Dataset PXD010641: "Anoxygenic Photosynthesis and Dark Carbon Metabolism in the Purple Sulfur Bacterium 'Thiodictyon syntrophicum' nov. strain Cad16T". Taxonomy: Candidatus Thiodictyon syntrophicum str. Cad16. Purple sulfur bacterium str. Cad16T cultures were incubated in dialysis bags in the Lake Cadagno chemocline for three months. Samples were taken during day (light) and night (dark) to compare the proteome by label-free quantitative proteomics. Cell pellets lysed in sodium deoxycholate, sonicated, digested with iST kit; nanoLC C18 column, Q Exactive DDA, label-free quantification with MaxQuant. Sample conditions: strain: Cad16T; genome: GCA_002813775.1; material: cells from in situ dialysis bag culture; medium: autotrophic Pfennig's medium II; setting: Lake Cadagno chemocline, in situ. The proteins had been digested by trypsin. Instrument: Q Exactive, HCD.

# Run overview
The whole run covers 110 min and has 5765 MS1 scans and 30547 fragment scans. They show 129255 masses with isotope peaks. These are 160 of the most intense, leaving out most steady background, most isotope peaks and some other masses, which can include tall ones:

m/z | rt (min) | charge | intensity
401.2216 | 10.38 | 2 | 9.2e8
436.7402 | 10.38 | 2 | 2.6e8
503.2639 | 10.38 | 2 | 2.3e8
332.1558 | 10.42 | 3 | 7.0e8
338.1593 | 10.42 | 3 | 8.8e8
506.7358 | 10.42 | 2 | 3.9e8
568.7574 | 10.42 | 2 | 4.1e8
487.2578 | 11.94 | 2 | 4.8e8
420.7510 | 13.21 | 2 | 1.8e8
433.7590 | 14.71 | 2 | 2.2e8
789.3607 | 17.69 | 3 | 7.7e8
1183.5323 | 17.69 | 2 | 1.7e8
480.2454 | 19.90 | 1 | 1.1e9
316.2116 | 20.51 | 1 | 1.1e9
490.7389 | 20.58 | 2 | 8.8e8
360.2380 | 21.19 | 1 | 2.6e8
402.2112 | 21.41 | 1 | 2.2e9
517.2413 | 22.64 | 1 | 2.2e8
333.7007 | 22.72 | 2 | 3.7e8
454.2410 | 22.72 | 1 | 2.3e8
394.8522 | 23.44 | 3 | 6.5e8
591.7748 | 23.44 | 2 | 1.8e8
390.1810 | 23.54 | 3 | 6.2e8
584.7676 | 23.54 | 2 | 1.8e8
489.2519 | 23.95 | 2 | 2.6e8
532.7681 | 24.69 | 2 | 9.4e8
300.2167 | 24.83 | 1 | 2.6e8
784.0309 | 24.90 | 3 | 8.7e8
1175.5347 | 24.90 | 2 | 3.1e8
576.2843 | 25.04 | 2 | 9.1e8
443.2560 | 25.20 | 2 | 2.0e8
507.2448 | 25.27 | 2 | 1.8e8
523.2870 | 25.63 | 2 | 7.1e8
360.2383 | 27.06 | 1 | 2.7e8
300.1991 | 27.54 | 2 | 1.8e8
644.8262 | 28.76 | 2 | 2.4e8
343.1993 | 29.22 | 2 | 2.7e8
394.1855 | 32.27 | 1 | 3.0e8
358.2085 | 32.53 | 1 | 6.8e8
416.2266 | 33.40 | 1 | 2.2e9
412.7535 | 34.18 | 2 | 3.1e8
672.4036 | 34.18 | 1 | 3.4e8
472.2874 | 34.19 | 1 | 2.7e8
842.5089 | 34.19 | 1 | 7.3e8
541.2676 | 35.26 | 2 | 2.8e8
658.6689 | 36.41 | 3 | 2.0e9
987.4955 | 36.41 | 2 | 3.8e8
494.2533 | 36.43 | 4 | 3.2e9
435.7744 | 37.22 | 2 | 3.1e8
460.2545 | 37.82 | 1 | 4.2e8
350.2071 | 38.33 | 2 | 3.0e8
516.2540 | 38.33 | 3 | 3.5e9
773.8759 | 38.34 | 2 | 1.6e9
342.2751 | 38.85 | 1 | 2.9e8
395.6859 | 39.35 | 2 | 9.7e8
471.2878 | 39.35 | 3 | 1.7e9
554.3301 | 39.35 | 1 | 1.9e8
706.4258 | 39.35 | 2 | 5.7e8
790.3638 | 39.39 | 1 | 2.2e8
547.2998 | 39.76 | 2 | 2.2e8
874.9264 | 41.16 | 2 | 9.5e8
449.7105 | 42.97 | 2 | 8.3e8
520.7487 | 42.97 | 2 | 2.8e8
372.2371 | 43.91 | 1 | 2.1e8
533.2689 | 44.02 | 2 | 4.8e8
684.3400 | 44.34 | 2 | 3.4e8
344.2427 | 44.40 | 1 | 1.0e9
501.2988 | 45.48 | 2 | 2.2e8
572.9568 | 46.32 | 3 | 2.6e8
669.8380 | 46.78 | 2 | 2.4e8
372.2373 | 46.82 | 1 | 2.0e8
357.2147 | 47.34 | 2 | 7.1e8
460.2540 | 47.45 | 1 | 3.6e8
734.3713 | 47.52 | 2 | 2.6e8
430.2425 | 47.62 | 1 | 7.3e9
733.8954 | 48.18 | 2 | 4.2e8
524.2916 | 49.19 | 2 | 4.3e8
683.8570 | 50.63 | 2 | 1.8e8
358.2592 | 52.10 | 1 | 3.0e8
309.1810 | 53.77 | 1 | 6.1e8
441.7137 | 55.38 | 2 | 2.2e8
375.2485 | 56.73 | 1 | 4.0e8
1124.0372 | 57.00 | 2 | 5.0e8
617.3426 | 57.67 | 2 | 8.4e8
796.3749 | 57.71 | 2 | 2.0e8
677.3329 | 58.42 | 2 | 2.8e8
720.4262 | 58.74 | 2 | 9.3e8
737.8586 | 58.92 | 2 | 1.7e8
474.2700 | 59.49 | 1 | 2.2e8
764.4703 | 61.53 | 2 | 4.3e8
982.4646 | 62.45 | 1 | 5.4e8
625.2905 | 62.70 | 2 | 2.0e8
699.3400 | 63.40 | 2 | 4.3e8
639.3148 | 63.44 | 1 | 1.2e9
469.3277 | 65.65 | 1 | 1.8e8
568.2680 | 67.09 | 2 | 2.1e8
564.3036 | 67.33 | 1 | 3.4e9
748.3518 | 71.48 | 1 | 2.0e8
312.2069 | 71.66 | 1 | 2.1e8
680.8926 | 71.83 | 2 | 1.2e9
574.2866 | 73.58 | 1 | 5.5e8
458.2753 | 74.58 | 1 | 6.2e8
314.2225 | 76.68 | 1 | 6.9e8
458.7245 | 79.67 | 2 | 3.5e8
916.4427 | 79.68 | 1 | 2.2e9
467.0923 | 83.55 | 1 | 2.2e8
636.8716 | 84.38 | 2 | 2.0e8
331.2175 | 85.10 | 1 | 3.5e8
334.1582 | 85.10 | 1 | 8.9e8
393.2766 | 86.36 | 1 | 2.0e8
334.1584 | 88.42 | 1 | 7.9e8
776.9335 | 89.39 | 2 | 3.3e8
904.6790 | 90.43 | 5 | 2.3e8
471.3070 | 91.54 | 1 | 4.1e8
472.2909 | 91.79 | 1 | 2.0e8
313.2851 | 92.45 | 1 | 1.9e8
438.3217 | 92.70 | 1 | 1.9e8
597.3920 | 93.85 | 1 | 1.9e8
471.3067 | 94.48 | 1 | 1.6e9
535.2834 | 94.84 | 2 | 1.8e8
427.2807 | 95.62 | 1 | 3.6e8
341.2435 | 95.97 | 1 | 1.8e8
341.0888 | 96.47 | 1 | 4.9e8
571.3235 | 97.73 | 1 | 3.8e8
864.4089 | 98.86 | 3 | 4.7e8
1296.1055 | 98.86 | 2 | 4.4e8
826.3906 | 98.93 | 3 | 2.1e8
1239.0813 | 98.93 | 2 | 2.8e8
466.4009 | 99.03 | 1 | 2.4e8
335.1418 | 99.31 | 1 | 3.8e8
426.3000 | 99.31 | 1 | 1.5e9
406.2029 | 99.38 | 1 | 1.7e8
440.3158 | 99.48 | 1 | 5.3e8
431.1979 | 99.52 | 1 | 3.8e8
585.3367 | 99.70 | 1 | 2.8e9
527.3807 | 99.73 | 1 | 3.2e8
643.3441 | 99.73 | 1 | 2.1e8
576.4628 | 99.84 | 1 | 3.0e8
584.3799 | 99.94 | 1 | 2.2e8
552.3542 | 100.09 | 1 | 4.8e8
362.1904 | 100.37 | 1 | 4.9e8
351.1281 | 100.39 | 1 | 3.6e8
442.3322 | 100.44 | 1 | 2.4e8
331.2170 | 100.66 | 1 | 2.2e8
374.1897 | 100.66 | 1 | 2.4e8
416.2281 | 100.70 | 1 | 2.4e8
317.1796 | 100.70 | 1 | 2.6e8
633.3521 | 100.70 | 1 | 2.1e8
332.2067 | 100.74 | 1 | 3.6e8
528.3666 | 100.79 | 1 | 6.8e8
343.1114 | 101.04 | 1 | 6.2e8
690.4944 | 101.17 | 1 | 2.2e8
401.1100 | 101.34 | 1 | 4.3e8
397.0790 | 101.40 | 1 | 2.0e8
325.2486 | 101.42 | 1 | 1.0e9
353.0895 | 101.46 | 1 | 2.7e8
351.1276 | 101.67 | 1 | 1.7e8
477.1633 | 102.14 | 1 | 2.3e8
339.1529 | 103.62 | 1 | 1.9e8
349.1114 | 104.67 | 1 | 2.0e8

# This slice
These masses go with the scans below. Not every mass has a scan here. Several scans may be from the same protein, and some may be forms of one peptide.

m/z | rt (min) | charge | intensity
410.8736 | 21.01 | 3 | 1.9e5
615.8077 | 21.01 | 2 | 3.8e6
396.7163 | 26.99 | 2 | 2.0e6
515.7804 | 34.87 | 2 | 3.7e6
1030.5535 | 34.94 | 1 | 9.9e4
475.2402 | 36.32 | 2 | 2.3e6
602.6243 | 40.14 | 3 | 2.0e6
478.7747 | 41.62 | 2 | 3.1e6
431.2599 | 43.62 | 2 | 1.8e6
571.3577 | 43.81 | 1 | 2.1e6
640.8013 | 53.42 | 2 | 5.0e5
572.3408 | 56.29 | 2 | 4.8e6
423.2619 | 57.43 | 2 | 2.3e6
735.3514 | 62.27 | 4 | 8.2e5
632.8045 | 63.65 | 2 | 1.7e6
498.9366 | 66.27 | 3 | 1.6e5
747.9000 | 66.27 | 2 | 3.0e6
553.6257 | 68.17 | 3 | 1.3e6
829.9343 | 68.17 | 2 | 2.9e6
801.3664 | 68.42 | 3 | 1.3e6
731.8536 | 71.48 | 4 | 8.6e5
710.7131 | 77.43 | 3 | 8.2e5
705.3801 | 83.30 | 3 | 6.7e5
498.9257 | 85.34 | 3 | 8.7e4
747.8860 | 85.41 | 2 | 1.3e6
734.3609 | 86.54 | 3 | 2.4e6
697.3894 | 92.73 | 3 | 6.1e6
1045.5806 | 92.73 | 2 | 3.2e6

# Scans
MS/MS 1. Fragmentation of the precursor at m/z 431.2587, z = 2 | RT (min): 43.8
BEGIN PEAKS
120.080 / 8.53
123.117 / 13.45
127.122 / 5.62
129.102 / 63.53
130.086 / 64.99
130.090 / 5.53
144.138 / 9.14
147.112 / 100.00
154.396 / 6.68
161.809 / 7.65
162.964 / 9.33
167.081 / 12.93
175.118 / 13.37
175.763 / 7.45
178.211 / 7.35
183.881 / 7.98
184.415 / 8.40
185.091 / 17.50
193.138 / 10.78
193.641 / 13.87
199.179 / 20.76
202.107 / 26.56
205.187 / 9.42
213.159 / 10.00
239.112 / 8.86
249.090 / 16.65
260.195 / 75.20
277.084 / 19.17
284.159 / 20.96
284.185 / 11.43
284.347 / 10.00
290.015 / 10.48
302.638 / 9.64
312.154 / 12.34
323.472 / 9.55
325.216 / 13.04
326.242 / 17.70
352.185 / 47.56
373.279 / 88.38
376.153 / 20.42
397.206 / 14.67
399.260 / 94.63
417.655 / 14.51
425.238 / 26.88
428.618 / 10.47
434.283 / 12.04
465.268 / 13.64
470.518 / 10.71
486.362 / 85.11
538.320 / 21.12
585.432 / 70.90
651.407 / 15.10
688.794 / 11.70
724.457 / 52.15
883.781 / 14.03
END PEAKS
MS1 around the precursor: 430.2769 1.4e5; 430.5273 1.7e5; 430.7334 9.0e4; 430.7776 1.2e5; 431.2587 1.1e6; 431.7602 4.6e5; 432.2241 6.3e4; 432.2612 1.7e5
Fragment ions: y1 at 147.112, prec-CH4SO++ at 399.260, y3 at 373.279, y4 at 486.362, y2 at 260.195, y5 at 585.432, y1-NH3 at 130.086, y1-H2O at 129.102, b4-CH4SO at 425.238, b5-CH4SO at 538.320, b3 at 376.153, b2 at 277.084, VIL internal at 326.242, a2 at 249.090, b6-CH4SO at 651.407, b3-CH4SO at 312.154, VI internal at 213.159
Peptide matches:
- M[Oxidation]EVILLK (99%)

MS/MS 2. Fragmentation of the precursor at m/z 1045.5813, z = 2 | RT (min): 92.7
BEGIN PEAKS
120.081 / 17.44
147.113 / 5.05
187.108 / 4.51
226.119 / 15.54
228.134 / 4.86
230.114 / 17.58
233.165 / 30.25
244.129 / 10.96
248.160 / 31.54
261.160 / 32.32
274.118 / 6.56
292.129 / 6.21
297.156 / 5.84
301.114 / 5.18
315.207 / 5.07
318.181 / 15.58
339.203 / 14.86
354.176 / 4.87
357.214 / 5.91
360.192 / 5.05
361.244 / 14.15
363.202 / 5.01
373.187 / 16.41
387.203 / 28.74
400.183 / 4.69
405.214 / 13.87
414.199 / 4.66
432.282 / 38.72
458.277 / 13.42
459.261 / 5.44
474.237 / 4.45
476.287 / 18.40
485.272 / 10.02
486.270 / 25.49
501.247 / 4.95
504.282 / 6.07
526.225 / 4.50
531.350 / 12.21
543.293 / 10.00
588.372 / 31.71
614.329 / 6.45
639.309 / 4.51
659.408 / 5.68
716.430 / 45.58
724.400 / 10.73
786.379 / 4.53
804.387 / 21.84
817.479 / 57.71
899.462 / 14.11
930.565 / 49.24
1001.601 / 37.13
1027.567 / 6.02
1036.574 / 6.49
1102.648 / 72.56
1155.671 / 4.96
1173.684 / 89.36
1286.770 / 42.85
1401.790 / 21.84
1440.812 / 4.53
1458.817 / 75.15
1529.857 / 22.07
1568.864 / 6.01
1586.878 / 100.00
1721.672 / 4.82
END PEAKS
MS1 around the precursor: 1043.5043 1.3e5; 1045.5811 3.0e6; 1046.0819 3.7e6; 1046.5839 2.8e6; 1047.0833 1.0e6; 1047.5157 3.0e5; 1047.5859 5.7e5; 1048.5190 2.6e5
Fragment ions: y18 at 1586.878, y13 at 1173.684, y16 at 1458.817, y12 at 1102.648, y9 at 817.479, y10 at 930.565, y8 at 716.430, y14 at 1286.770, y4 at 432.282, y11 at 1001.601, b2 at 261.160, y6 at 588.372, y2 at 248.160, a2 at 233.165, b4-H2O at 387.203, b5-H2O at 486.270, y17 at 1529.857, b9 at 804.387, y15 at 1401.790, a5 at 476.287, TGA internal at 230.114, immonium F at 120.081, b3 at 318.181, GSV-H2O internal at 226.119, y3 at 361.244, b10-H2O at 899.462, b4 at 405.214, y5 at 531.350, GSV internal at 244.129, b6-H2O at 543.293, FGS-H2O internal at 274.118, prec-H2O++ at 1036.574, b7-H2O at 614.329, FGS internal at 292.129, b5 at 504.282, y18-H2O at 1568.864, IATA internal at 357.214, y7 at 659.408, GAGD internal at 301.114, y1 at 147.113, y13-H2O at 1155.671, VGA internal at 228.134, b9-H2O at 786.379, y16-H2O at 1440.812, SV internal at 187.108
Peptide matches:
- LFGSVGAGDIATALTGAGVAITK (99%)

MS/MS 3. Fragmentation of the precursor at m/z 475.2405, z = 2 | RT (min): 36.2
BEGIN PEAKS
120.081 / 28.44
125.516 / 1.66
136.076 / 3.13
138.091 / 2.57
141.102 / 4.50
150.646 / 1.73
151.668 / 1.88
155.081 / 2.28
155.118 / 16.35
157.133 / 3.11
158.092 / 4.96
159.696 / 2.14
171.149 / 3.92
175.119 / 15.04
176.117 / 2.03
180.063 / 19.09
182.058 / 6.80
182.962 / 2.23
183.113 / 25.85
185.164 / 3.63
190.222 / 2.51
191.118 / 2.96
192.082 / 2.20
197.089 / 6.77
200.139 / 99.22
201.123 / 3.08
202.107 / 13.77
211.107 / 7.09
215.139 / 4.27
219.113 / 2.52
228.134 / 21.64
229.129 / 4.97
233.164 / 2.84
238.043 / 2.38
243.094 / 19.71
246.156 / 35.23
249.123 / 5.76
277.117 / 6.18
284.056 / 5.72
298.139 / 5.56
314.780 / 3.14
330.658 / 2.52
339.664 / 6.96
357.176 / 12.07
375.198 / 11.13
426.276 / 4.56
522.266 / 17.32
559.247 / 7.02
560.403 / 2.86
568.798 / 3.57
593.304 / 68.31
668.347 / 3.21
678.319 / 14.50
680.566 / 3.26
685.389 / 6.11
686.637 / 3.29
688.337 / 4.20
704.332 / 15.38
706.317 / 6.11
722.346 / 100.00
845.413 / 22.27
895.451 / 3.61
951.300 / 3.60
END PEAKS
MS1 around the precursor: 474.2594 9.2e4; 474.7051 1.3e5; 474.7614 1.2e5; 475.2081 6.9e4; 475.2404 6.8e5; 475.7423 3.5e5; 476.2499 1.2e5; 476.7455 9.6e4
Fragment ions: y6 at 722.346, a2 at 200.139, y5 at 593.304, y2 at 246.156, immonium F at 120.081, b2 at 228.134, y4 at 522.266, y1 at 175.119, b3 at 357.176, y3 at 375.198, b2-NH3 at 211.107, FE internal at 277.117, FE-CO internal at 249.123, y2-NH3 at 229.129, y1-NH3 at 158.092, AF-CO internal at 191.118, AF internal at 219.113
Peptide matches:
- NLEAFEAR (99%)

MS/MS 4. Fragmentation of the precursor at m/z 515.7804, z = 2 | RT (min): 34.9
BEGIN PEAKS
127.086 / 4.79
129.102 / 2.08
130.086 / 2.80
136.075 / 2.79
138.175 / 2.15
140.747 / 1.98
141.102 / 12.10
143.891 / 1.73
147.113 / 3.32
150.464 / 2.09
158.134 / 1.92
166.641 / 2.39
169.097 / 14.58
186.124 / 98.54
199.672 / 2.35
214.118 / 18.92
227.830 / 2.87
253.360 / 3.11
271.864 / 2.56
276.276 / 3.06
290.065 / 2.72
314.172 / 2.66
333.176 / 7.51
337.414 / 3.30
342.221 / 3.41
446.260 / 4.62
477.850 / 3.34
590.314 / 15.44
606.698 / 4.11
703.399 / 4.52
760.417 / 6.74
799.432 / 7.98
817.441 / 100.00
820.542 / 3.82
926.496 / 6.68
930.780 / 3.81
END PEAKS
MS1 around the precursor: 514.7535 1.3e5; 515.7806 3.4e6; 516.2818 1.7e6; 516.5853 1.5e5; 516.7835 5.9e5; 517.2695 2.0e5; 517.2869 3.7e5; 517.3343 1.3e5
Fragment ions: y9 at 817.441, a2 at 186.124, b2 at 214.118, y6 at 590.314, y9-H2O at 799.432, y3 at 333.176, y8 at 760.417, y4 at 446.260, y7 at 703.399, y1 at 147.113, y1-NH3 at 130.086, y1-H2O at 129.102
Peptide matches:
- NVGGLGSLGEK (99%)

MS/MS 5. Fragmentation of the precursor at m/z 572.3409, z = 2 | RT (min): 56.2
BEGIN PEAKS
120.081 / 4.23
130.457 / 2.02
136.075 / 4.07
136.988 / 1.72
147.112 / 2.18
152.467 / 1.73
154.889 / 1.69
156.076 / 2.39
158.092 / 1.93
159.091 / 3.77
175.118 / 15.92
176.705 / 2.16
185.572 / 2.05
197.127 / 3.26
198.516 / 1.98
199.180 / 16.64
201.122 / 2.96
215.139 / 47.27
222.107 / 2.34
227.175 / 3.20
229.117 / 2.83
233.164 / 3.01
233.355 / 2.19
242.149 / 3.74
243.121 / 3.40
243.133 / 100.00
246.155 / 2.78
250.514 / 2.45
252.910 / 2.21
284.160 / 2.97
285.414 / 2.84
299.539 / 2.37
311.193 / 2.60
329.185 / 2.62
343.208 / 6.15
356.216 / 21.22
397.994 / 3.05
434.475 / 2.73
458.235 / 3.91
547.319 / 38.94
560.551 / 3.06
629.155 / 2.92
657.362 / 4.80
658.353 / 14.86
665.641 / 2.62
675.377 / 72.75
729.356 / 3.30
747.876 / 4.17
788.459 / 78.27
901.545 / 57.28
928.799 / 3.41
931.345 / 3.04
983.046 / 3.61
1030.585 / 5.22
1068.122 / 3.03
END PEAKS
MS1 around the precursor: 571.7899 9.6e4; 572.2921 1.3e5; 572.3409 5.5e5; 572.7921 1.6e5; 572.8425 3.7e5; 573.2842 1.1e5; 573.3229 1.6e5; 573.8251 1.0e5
Fragment ions: b2 at 243.133, y7 at 788.459, y6 at 675.377, y8 at 901.545, a2 at 215.139, y5 at 547.319, b3 at 356.216, IL-CO internal at 199.180, y1 at 175.118, y6-NH3 at 658.353, y9 at 1030.585, y6-H2O at 657.362, LQ internal at 242.149, IL internal at 227.175, y2 at 246.155, y6-H2O++ at 329.185, y1-NH3 at 158.092
Peptide matches:
- LEILQSTIAR (99%)

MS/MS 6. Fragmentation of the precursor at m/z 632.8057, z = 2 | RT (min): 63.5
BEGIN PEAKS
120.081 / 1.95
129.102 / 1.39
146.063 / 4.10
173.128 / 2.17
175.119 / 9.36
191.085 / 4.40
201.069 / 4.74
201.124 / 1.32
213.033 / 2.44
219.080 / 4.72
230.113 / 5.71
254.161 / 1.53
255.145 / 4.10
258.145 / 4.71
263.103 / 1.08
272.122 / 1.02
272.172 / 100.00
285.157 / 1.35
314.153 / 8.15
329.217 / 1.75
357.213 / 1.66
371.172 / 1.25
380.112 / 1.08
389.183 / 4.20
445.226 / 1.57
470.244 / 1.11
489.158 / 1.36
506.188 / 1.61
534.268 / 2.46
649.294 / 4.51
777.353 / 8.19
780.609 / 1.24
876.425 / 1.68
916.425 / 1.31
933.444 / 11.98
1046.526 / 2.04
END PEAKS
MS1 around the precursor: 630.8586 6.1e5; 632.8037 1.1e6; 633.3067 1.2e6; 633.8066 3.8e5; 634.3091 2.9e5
Fragment ions: y2 at 272.172, y8 at 933.444, y1 at 175.119, y6 at 777.353, b3-H2O at 314.153, b2-H2O at 201.069, b2 at 219.080, SLG internal at 258.145, y5 at 649.294, a2 at 191.085, b4 at 389.183, y2-NH3 at 255.145, y4 at 534.268, SL-CO internal at 173.128, y9 at 1046.526, immonium F at 120.081, y7 at 876.425, SLGV internal at 357.213, QDFD internal at 506.188, y2-H2O at 254.161, GVQ internal at 285.157, SL internal at 201.124, b4-H2O at 371.172, b5-H2O at 470.244, DF internal at 263.103
Peptide matches:
- MSLGVQDFDPR (99%)

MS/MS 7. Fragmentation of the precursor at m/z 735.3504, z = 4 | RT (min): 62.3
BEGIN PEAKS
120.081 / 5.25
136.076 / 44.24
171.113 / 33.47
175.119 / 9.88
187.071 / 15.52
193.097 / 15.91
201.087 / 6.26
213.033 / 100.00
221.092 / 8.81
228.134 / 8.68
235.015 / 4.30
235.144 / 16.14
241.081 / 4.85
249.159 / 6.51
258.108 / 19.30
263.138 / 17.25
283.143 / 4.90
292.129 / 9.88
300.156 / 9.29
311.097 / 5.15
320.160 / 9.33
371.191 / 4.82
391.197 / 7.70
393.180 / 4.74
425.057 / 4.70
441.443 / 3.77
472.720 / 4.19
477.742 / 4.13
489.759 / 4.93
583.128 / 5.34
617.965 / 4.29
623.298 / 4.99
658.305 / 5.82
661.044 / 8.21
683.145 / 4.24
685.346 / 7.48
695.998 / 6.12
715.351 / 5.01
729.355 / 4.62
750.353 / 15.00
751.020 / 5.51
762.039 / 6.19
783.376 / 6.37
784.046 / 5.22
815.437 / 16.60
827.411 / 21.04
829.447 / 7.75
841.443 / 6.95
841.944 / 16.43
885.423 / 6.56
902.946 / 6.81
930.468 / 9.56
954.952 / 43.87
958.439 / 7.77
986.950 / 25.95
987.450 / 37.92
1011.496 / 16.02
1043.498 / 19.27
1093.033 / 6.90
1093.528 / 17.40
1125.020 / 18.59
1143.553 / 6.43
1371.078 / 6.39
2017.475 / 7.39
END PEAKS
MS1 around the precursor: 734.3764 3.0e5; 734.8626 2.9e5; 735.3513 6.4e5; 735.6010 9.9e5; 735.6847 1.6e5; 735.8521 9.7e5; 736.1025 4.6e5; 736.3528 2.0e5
Fragment ions: immonium Y at 136.076, y17-CH4SO++ at 954.952, y17++ iso1 at 987.450, b2 at 171.113, y17++ at 986.950, y14++ at 827.411, GEA internal at 258.108, y18++ at 1043.498, y19++ at 1125.020, y19-CH4SO++ iso1 at 1093.528, y7 at 815.437, y18-CH4SO++ at 1011.496, y19+++ at 750.353, y1 at 175.119, AGY internal at 292.129, y8 at 930.468, GYV internal at 320.160, b3 at 300.156, y16++ at 958.439, AGYV internal at 391.197, y12++ at 685.346, y19-CH4SO++ at 1093.033, y20+++ at 783.376, y18+++ at 695.998, y17+++ at 658.305, immonium F at 120.081, b4 at 371.191
Peptide matches:
- LGEAGYVYIGM[Oxidation]DHFARPDDELAQAQR (99%)

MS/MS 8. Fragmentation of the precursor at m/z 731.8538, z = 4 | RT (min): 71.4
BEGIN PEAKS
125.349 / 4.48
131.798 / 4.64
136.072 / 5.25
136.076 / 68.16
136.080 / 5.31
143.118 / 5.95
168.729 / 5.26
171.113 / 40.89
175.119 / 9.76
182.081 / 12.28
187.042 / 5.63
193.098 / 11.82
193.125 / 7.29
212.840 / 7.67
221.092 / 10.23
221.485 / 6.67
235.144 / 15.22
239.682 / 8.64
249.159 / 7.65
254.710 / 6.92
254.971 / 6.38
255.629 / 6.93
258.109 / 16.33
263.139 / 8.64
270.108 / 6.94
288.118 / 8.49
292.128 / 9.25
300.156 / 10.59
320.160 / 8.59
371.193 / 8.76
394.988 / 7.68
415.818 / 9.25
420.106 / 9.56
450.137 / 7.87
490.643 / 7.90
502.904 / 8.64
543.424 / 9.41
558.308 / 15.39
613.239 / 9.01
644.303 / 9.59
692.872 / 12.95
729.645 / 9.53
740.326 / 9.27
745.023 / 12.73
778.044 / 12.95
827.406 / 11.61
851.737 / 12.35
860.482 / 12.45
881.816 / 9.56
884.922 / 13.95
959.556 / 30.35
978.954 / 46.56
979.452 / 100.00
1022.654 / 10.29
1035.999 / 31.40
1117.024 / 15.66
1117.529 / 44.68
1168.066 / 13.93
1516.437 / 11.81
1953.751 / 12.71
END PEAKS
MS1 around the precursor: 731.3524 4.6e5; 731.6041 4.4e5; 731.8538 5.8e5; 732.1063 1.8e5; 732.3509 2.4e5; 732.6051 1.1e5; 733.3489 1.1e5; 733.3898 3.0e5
Fragment ions: y17++ iso1 at 979.452, immonium Y at 136.076, y17++ at 978.954, y19++ iso1 at 1117.529, b2 at 171.113, GEA internal at 258.109, y19++ at 1117.024, y15++ at 884.922, y20+++ at 778.044, y19+++ at 745.023, y14++ at 827.406, b3 at 300.156, y1 at 175.119, AGY internal at 292.128, b4 at 371.193, GYV internal at 320.160, a2 at 143.118
Peptide matches:
- LGEAGYVYIGMDHFARPDDELAQAQR with an M+2 precursor (90%)

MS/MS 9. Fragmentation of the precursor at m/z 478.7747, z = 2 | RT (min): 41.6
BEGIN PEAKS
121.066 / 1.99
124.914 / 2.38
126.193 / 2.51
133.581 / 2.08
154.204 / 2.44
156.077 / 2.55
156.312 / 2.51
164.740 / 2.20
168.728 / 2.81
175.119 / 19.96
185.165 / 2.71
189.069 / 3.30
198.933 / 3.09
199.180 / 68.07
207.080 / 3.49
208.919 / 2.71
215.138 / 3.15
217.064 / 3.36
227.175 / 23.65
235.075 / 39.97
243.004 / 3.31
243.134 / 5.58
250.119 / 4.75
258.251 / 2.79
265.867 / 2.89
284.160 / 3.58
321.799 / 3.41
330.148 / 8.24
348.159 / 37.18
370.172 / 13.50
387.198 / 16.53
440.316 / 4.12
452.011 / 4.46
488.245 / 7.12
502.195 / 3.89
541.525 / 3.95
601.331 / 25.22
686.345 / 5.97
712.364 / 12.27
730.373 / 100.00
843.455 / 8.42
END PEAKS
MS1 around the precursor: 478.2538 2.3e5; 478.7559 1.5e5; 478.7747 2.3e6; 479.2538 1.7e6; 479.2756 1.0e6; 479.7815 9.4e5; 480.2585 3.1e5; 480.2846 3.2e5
Fragment ions: y6 at 730.373, a2 at 199.180, y5 at 601.331, b2 at 227.175, y1 at 175.119, y3 at 387.198, y3-NH3 at 370.172, y6-H2O at 712.364, y7 at 843.455, y4 at 488.245, IE internal at 243.134, LT internal at 215.138
Peptide matches:
- IIELTPDR (99%)

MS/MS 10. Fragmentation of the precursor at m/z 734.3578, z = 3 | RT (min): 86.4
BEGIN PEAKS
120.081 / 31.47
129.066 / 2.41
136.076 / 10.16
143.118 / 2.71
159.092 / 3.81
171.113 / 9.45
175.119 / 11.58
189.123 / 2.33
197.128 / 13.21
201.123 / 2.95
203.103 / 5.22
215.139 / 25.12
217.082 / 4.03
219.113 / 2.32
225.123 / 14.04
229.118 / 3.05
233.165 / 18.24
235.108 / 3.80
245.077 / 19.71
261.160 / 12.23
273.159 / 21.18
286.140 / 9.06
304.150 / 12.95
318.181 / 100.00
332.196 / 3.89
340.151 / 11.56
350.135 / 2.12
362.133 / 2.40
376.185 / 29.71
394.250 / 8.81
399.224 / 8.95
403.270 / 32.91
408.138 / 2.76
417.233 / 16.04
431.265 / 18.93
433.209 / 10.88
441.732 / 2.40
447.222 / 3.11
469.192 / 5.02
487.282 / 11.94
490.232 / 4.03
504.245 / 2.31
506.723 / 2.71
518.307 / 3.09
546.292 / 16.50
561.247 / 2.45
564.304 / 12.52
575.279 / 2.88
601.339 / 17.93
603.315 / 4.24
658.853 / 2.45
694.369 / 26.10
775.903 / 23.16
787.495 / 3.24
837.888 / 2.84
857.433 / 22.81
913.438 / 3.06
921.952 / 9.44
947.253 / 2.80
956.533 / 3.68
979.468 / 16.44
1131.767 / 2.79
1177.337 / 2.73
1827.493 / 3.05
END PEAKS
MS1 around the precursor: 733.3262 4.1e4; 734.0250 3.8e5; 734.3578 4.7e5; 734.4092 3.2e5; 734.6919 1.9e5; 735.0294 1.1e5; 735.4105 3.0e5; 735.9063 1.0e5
Fragment ions: immonium F at 120.081, y12++ at 694.369, a2 at 215.139, y13++ at 775.903, y14++ at 857.433, y10++ at 601.339, y16++ at 979.468, b2-H2O at 225.123, y8++ at 487.282, y1 at 175.119, b3-H2O at 340.151, immonium Y at 136.076, y15++ at 921.952, y6++ at 394.250, b4-H2O at 469.192, y8-NH3 at 956.533, y6 at 787.495, y4 at 518.307, y15-NH3++ at 913.438, DEY internal at 408.138, y11++ at 658.853, YAD internal at 350.135
Peptide matches:
- ELDEYYADLDADRLPVFR with an M+1 precursor (99%)

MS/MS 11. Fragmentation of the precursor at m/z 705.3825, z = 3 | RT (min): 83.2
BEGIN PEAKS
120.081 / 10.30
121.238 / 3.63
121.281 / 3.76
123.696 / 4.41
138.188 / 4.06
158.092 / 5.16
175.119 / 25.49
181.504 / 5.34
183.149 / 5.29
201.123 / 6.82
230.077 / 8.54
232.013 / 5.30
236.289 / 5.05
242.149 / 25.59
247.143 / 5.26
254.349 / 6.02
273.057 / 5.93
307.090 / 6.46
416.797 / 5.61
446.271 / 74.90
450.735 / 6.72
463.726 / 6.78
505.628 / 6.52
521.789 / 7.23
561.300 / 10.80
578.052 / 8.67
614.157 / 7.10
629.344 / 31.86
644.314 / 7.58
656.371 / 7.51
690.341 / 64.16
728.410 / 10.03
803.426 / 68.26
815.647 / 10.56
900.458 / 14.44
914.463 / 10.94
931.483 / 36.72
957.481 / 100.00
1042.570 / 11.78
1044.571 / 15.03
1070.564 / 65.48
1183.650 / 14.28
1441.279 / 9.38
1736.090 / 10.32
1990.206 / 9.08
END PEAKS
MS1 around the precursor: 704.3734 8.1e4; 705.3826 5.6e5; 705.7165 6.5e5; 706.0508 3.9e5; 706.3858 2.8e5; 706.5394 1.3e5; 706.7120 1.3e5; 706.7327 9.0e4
Fragment ions: b9 at 957.481, y4 at 446.271, y7 at 803.426, b10 at 1070.564, y6 at 690.341, y8 at 931.483, b5 at 629.344, LQ internal at 242.149, y1 at 175.119, y9 at 1044.571, b8 at 900.458, b11 at 1183.650, a10 at 1042.570, y8-NH3 at 914.463, y5 at 561.300, b6 at 728.410, GDG internal at 230.077, b8++ at 450.735, y1-NH3 at 158.092
Peptide matches:
- RLEVMVGDGLLQIEDGTIR (99%)

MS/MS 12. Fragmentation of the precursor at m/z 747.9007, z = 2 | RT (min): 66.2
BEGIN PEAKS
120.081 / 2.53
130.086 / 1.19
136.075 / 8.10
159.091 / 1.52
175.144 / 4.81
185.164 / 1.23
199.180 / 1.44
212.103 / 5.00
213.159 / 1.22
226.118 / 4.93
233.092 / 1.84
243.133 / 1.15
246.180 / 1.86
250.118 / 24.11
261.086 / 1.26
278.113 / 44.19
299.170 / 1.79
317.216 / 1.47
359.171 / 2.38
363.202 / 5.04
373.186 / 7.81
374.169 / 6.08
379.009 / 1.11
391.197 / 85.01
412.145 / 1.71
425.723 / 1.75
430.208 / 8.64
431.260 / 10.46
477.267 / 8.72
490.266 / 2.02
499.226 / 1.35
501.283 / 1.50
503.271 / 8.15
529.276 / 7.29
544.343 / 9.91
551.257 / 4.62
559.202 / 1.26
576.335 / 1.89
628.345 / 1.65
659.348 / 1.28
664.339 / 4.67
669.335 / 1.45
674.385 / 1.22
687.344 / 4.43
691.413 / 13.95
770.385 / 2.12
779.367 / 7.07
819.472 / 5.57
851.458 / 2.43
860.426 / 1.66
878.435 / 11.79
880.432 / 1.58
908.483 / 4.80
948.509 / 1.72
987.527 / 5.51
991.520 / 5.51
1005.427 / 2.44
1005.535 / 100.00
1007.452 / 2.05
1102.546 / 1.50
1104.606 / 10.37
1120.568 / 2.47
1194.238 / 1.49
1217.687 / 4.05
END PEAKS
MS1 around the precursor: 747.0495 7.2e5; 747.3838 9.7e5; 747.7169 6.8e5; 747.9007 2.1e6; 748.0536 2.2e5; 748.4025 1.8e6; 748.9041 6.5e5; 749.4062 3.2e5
Fragment ions: y11 at 1005.535, b3 at 391.197, b2 at 278.113, a2 at 250.118, y12 at 1104.606, y5 at 477.267, PGGFA internal at 430.208, y11++ at 503.271, immonium Y at 136.075, b3-H2O at 373.186, PGGFAV internal at 529.276, b3-NH3 at 374.169, y11-H2O at 987.527, a3 at 363.202, PGG internal at 212.103, y10 at 908.483, y13 at 1217.687, immonium F at 120.081, y9 at 851.458, PGGF internal at 359.171, b4 at 490.266, y6 at 576.335, b2-NH3 at 261.086, LV-CO internal at 185.164, LV internal at 213.159, y1-NH3 at 130.086
Peptide matches:
- NYLVPGGFAVSATAK (99%)

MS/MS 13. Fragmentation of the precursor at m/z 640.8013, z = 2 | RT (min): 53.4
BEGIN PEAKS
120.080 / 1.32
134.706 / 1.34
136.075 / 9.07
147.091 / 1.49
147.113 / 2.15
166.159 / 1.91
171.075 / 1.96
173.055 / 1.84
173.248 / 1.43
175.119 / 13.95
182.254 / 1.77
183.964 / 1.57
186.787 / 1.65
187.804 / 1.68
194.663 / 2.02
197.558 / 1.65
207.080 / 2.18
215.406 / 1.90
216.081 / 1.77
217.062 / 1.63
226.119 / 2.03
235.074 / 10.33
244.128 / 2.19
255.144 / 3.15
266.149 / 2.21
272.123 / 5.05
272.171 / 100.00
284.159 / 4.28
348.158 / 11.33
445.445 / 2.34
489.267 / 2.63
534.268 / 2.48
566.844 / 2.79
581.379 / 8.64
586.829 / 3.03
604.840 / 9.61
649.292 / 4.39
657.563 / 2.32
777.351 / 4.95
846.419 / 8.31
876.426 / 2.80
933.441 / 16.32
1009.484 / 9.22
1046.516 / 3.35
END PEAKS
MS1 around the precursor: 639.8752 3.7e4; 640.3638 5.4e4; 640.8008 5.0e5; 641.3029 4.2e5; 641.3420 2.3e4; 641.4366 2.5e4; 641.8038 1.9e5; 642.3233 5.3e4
Compared with scan 6, this peptide measures about 15.99 Da heavier. Shared peaks include scan 6's y1, y2, y4, y5, y6, y7, y8 and y9. Moved by the same mass: that scan's b2 to 235.074.
Fragment ions: y2 at 272.171, y8 at 933.441, y1 at 175.119, b3 at 348.158, b2 at 235.074, y6 at 777.351, y5 at 649.292, b3-CH4SO at 284.159, y9 at 1046.516, y2-NH3 at 255.144, y7 at 876.426, y4 at 534.268, a2 at 207.080, b2-CH4SO at 171.075, b2-H2O at 217.062, immonium F at 120.080
Peptide matches:
- M[Oxidation]SLGVQDFDPR (99%)
Likely co-fragmented peptide: DGVYDLEGEGVK/2 at m/z 640.80, with y1 at 147.113, b2 at 173.055, b3 at 272.123, y5 at 489.267, y8 at 846.419, y9 at 1009.484

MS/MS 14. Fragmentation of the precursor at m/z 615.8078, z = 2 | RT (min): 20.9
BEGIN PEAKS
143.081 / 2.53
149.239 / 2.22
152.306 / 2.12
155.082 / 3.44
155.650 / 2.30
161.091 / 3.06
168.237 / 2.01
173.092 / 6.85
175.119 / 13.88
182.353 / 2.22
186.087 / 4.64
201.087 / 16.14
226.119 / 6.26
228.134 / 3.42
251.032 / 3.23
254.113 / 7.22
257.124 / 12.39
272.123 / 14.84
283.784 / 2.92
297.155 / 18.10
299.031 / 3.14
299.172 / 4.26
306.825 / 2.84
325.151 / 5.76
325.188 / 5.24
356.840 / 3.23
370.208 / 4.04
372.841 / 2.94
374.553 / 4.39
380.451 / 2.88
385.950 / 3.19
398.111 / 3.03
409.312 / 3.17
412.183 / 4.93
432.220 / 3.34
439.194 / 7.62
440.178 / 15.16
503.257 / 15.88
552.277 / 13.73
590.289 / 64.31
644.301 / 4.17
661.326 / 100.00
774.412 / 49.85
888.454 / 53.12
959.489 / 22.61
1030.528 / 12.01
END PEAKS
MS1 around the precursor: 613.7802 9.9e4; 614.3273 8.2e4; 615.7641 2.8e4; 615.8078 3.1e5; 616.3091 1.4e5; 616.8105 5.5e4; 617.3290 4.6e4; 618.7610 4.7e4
Fragment ions: y6 at 661.326, y5 at 590.289, y8 at 888.454, y7 at 774.412, y9 at 959.489, b2 at 201.087, y4 at 503.257, b5-NH3 at 440.178, b3 at 272.123, y1 at 175.119, b6-H2O at 552.277, AAN internal at 257.124, y10 at 1030.528, b5-H2O at 439.194, b3-H2O at 254.113, a2 at 173.092, b4-H2O at 325.151, AN internal at 186.087, ANL internal at 299.172, y6-NH3 at 644.301, AANL internal at 370.208, NL internal at 228.134, y3 at 432.220, AA internal at 143.081
Peptide matches:
- EAAANLASAQER (99%)

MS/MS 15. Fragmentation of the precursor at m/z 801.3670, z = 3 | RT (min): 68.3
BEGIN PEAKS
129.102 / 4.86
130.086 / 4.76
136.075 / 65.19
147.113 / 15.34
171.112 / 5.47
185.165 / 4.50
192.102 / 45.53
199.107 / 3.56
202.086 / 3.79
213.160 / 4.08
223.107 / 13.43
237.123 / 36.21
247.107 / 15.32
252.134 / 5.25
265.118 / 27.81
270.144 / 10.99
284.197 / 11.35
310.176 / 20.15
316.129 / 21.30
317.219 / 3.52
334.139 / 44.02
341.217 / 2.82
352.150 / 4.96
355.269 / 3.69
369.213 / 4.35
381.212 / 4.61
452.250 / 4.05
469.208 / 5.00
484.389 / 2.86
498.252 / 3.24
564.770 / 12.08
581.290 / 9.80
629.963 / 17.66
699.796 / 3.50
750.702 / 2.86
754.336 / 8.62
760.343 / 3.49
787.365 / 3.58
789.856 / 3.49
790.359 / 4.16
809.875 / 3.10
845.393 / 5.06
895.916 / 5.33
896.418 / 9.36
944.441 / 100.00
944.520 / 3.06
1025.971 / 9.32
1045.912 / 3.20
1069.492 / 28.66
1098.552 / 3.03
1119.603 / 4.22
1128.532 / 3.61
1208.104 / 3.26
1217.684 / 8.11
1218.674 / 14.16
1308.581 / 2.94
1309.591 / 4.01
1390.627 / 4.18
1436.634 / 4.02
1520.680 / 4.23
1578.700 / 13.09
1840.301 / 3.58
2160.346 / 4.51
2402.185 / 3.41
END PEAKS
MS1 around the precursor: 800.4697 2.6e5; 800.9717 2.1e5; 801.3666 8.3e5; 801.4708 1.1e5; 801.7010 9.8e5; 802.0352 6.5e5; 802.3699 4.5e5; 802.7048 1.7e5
Fragment ions: y16++ at 944.441, immonium Y at 136.075, b3-H2O at 334.139, a2 at 237.123, y18++ at 1069.492, b2 at 265.118, y2 at 310.176, y1 at 147.113, b2-H2O at 247.107, y9++ at 564.770, PTA internal at 270.144, y5 at 581.290, y15++ iso1 at 896.418, y17++ at 1025.971, AV internal at 171.112, y15++ at 895.916, PTA-H2O internal at 252.134, y14++ at 845.393, b3 at 352.150, y1-H2O at 129.102, y1-NH3 at 130.086, y3 at 381.212, PTAV internal at 369.213, y11 at 1390.627, y4 at 452.250, y9 at 1128.532, PT internal at 199.107, y12++ at 760.343, PTAVE internal at 498.252, y13++ at 809.875
Peptide matches:
- YTSYPTAVEFDERFDEAAYK (99%)

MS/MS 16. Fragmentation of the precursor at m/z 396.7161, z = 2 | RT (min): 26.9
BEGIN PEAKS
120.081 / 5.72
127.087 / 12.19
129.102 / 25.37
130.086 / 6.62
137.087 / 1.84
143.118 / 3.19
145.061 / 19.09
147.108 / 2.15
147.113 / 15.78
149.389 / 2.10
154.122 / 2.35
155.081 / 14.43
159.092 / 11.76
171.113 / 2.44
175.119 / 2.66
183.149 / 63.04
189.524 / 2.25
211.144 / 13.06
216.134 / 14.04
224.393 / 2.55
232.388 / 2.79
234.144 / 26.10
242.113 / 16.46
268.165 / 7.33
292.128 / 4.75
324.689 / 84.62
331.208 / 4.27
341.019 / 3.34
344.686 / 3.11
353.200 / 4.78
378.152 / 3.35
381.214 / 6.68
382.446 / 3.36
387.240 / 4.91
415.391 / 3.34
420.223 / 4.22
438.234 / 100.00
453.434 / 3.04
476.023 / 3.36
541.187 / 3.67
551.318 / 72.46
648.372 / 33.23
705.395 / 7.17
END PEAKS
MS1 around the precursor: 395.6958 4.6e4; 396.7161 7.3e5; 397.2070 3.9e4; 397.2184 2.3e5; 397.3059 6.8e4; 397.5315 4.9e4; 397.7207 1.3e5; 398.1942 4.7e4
Fragment ions: y4 at 438.234, y6++ at 324.689, y5 at 551.318, PI-CO internal at 183.149, y6 at 648.372, y2 at 234.144, y1-H2O at 129.102, b2 at 145.061, b3 at 242.113, y1 at 147.113, GP internal at 155.081, y2-H2O at 216.134, PI internal at 211.144, GP-CO internal at 127.087, GPI internal at 268.165, y7 at 705.395, y3 at 381.214, y1-NH3 at 130.086, immonium F at 120.081, y7++ at 353.200, GFS internal at 292.128, y4-H2O at 420.223, IG-CO internal at 143.118, y7-NH3++ at 344.686, IG internal at 171.113
Peptide matches:
- SGPIGFSK (99%)

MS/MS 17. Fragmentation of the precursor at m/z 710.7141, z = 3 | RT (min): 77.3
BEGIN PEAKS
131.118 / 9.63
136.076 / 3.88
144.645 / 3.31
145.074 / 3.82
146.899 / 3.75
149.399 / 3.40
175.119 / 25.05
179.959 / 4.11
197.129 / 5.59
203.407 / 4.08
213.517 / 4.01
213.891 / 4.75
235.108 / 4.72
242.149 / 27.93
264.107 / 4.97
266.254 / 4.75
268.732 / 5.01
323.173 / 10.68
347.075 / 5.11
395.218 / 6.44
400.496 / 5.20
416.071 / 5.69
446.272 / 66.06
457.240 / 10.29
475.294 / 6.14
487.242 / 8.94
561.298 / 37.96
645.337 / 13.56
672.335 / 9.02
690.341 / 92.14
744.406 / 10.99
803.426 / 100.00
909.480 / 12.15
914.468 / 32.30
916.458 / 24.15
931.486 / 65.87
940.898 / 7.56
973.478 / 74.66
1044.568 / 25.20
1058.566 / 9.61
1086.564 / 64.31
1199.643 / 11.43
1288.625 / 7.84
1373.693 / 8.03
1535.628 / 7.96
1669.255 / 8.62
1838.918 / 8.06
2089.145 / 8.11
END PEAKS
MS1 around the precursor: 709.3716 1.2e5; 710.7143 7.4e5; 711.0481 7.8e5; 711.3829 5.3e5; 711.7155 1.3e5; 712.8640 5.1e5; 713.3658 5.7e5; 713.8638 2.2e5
Compared with scan 11, this peptide measures about 15.99 Da heavier. Shared peaks include scan 11's y1, y4, y5, y6, y7, y8 and y9. Moved by the same mass: that scan's b5 to 645.337, b6 to 744.406, b8 to 916.458, b9 to 973.478, b10 to 1086.564.
Fragment ions: y7 at 803.426, y6 at 690.341, b9 at 973.478, y4 at 446.272, y8 at 931.486, b10 at 1086.564, y5 at 561.298, LQ internal at 242.149, y9 at 1044.568, y1 at 175.119, b8 at 916.458, b5 at 645.337, b9-CH4SO at 909.480, b11 at 1199.643, b6 at 744.406, b5++ at 323.173, y8-H2O++ at 457.240, a10 at 1058.566, y6-H2O at 672.335, b9++ at 487.242
Peptide matches:
- RLEVM[Oxidation]VGDGLLQIEDGTIR (99%)

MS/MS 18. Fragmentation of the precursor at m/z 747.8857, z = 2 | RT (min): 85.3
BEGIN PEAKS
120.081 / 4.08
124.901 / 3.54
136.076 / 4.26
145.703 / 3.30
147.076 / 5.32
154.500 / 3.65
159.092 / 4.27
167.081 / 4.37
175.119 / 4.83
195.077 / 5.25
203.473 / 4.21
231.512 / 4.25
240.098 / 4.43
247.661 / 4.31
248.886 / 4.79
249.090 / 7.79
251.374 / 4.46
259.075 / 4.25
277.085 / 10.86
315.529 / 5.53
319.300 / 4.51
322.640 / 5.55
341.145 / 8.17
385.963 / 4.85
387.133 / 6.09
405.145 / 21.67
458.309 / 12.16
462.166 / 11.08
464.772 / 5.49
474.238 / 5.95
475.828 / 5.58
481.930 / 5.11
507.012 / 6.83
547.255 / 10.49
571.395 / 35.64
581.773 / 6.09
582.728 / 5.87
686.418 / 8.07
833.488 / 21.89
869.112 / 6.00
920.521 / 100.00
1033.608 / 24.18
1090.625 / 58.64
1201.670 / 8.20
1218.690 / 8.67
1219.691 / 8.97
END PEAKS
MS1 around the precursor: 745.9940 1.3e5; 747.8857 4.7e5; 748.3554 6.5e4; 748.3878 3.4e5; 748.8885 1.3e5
Fragment ions: y8 at 920.521, y10 at 1090.625, y5 at 571.395, y9 at 1033.608, y7 at 833.488, b3 at 405.145, y4 at 458.309, b4 at 462.166, b2 at 277.085, y11 iso1 at 1219.691, y11 at 1218.690, b3-CH4SO at 341.145, y6 at 686.418, a2 at 249.090, b3-H2O at 387.133, y1 at 175.119, b2-H2O at 259.075, immonium F at 120.081
Peptide matches:
- M[Oxidation]EQGISFDLGLIR (99%)

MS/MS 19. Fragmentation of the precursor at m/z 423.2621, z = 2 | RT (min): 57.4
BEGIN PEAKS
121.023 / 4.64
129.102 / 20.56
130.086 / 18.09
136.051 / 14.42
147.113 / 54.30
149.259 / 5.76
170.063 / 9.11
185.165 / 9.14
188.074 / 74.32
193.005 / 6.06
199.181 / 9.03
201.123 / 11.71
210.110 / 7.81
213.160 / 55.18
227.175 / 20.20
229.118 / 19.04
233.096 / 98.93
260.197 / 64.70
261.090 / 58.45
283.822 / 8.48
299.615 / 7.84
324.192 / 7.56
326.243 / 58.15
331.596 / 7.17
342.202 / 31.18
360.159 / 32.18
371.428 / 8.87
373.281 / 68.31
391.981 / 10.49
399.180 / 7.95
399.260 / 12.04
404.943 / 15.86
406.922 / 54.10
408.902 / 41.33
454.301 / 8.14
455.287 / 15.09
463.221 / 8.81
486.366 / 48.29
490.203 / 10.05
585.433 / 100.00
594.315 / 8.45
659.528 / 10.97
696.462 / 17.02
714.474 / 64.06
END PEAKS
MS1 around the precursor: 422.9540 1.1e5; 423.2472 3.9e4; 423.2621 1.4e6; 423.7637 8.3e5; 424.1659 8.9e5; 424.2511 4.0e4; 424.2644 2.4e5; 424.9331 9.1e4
Against scan 1, the neutral mass is about 15.99 Da lighter. Shared peaks include that scan's y1, y2, y3, y4 and y5. Shifted by that mass: that scan's b2 to 261.090, b3 to 360.159.
Fragment ions: y5 at 585.433, a2 at 233.096, y3 at 373.281, y2 at 260.197, y6 at 714.474, b2 at 261.090, VIL internal at 326.243, VI internal at 213.160, y1 at 147.113, y4 at 486.366, b3 at 360.159, EVI internal at 342.202, y1-H2O at 129.102, IL internal at 227.175, EV internal at 229.118, y1-NH3 at 130.086, y6-H2O at 696.462, EVIL internal at 455.287, EV-CO internal at 201.123, VI-CO internal at 185.165, IL-CO internal at 199.181, EVI-H2O internal at 324.192
Peptide matches:
- MEVILLK (99%)

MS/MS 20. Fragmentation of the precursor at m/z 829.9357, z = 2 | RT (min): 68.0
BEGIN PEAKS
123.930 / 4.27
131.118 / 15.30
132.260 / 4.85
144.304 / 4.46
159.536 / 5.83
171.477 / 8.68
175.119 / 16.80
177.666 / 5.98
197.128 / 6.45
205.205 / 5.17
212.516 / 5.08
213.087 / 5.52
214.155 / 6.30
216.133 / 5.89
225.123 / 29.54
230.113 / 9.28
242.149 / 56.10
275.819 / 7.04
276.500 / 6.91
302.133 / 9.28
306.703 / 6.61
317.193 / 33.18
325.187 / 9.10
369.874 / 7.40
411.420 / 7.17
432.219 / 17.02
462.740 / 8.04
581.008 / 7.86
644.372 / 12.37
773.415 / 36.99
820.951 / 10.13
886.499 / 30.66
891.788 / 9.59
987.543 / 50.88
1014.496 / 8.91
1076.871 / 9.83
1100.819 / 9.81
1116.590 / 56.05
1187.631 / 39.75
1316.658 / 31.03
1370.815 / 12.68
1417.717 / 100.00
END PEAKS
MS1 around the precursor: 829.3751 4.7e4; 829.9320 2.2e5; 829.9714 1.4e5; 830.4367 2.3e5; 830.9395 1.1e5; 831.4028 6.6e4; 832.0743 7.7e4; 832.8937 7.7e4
Fragment ions: y13 at 1417.717, b2 at 242.149, y10 at 1116.590, y9 at 987.543, y11 at 1187.631, y7 at 773.415, y3 at 317.193, y12 at 1316.658, y8 at 886.499, b2-NH3 at 225.123, y4 at 432.219, y1 at 175.119, y6 at 644.372, QT internal at 230.113, TEA internal at 302.133, b3-H2O at 325.187, a2 at 214.155
Peptide matches:
- IQTEAETLEVLDAAR (99%)

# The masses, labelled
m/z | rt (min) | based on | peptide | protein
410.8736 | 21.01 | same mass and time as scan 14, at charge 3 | EAAANLASAQER | rplI
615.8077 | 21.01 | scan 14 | EAAANLASAQER | rplI
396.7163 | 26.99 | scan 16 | SGPIGFSK | Coproporphyrinogen-III oxidase (A0A2K8UAL3)
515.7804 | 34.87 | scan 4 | NVGGLGSLGEK | rplI
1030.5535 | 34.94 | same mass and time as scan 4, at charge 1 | NVGGLGSLGEK | rplI
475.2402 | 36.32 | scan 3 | NLEAFEAR | rplI
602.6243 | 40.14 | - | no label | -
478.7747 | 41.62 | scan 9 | IIELTPDR | Coproporphyrinogen-III oxidase (A0A2K8UAL3)
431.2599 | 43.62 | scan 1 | M[Oxidation]EVILLK | rplI
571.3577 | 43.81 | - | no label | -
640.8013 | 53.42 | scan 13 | M[Oxidation]SLGVQDFDPR | Coproporphyrinogen-III oxidase (A0A2K8UAL3)
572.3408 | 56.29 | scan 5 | LEILQSTIAR | Coproporphyrinogen-III oxidase (A0A2K8UAL3)
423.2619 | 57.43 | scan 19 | MEVILLK | rplI
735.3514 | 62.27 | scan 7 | LGEAGYVYIGM[Oxidation]DHFARPDDELAQAQR | Coproporphyrinogen-III oxidase (A0A2K8UAL3)
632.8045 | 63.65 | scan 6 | MSLGVQDFDPR | Coproporphyrinogen-III oxidase (A0A2K8UAL3)
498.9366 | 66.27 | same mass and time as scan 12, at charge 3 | NYLVPGGFAVSATAK | rplI
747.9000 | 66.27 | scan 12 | NYLVPGGFAVSATAK | rplI
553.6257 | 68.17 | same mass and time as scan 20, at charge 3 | IQTEAETLEVLDAAR | Coproporphyrinogen-III oxidase (A0A2K8UAL3)
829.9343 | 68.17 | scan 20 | IQTEAETLEVLDAAR | Coproporphyrinogen-III oxidase (A0A2K8UAL3)
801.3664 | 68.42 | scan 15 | YTSYPTAVEFDERFDEAAYK | Coproporphyrinogen-III oxidase (A0A2K8UAL3)
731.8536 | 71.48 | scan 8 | LGEAGYVYIGMDHFARPDDELAQAQR with an M+2 precursor | Coproporphyrinogen-III oxidase (A0A2K8UAL3)
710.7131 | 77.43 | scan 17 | RLEVM[Oxidation]VGDGLLQIEDGTIR | Coproporphyrinogen-III oxidase (A0A2K8UAL3)
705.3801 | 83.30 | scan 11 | RLEVMVGDGLLQIEDGTIR | Coproporphyrinogen-III oxidase (A0A2K8UAL3)
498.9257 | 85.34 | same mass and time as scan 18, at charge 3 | M[Oxidation]EQGISFDLGLIR | Coproporphyrinogen-III oxidase (A0A2K8UAL3)
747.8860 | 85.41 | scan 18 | M[Oxidation]EQGISFDLGLIR | Coproporphyrinogen-III oxidase (A0A2K8UAL3)
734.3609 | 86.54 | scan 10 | ELDEYYADLDADRLPVFR with an M+1 precursor | Coproporphyrinogen-III oxidase (A0A2K8UAL3)
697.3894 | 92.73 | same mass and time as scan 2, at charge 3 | LFGSVGAGDIATALTGAGVAITK | rplI
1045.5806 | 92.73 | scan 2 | LFGSVGAGDIATALTGAGVAITK | rplI

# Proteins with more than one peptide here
- Scans 1, 2, 3, 4, 12, 14 and 19: 6 peptides of Large ribosomal subunit protein bL9 (rplI, A0A2K8U8I6, Candidatus Thiodictyon). These scans cover residues 1-18, 28-50, 57-68 and 89-111 of its 148 residues.
- Scans 5, 6, 7, 8, 9, 10, 11, 13, 15, 16, 17, 18 and 20: 10 peptides of Coproporphyrinogen-III oxidase (THSYN_17785, A0A2K8UAL3, Candidatus Thiodictyon). These scans cover residues 1-13, 22-41, 171-181, 189-203, 233-240, 271-306, 346-363, 410-428 and 452-459 of its 461 residues.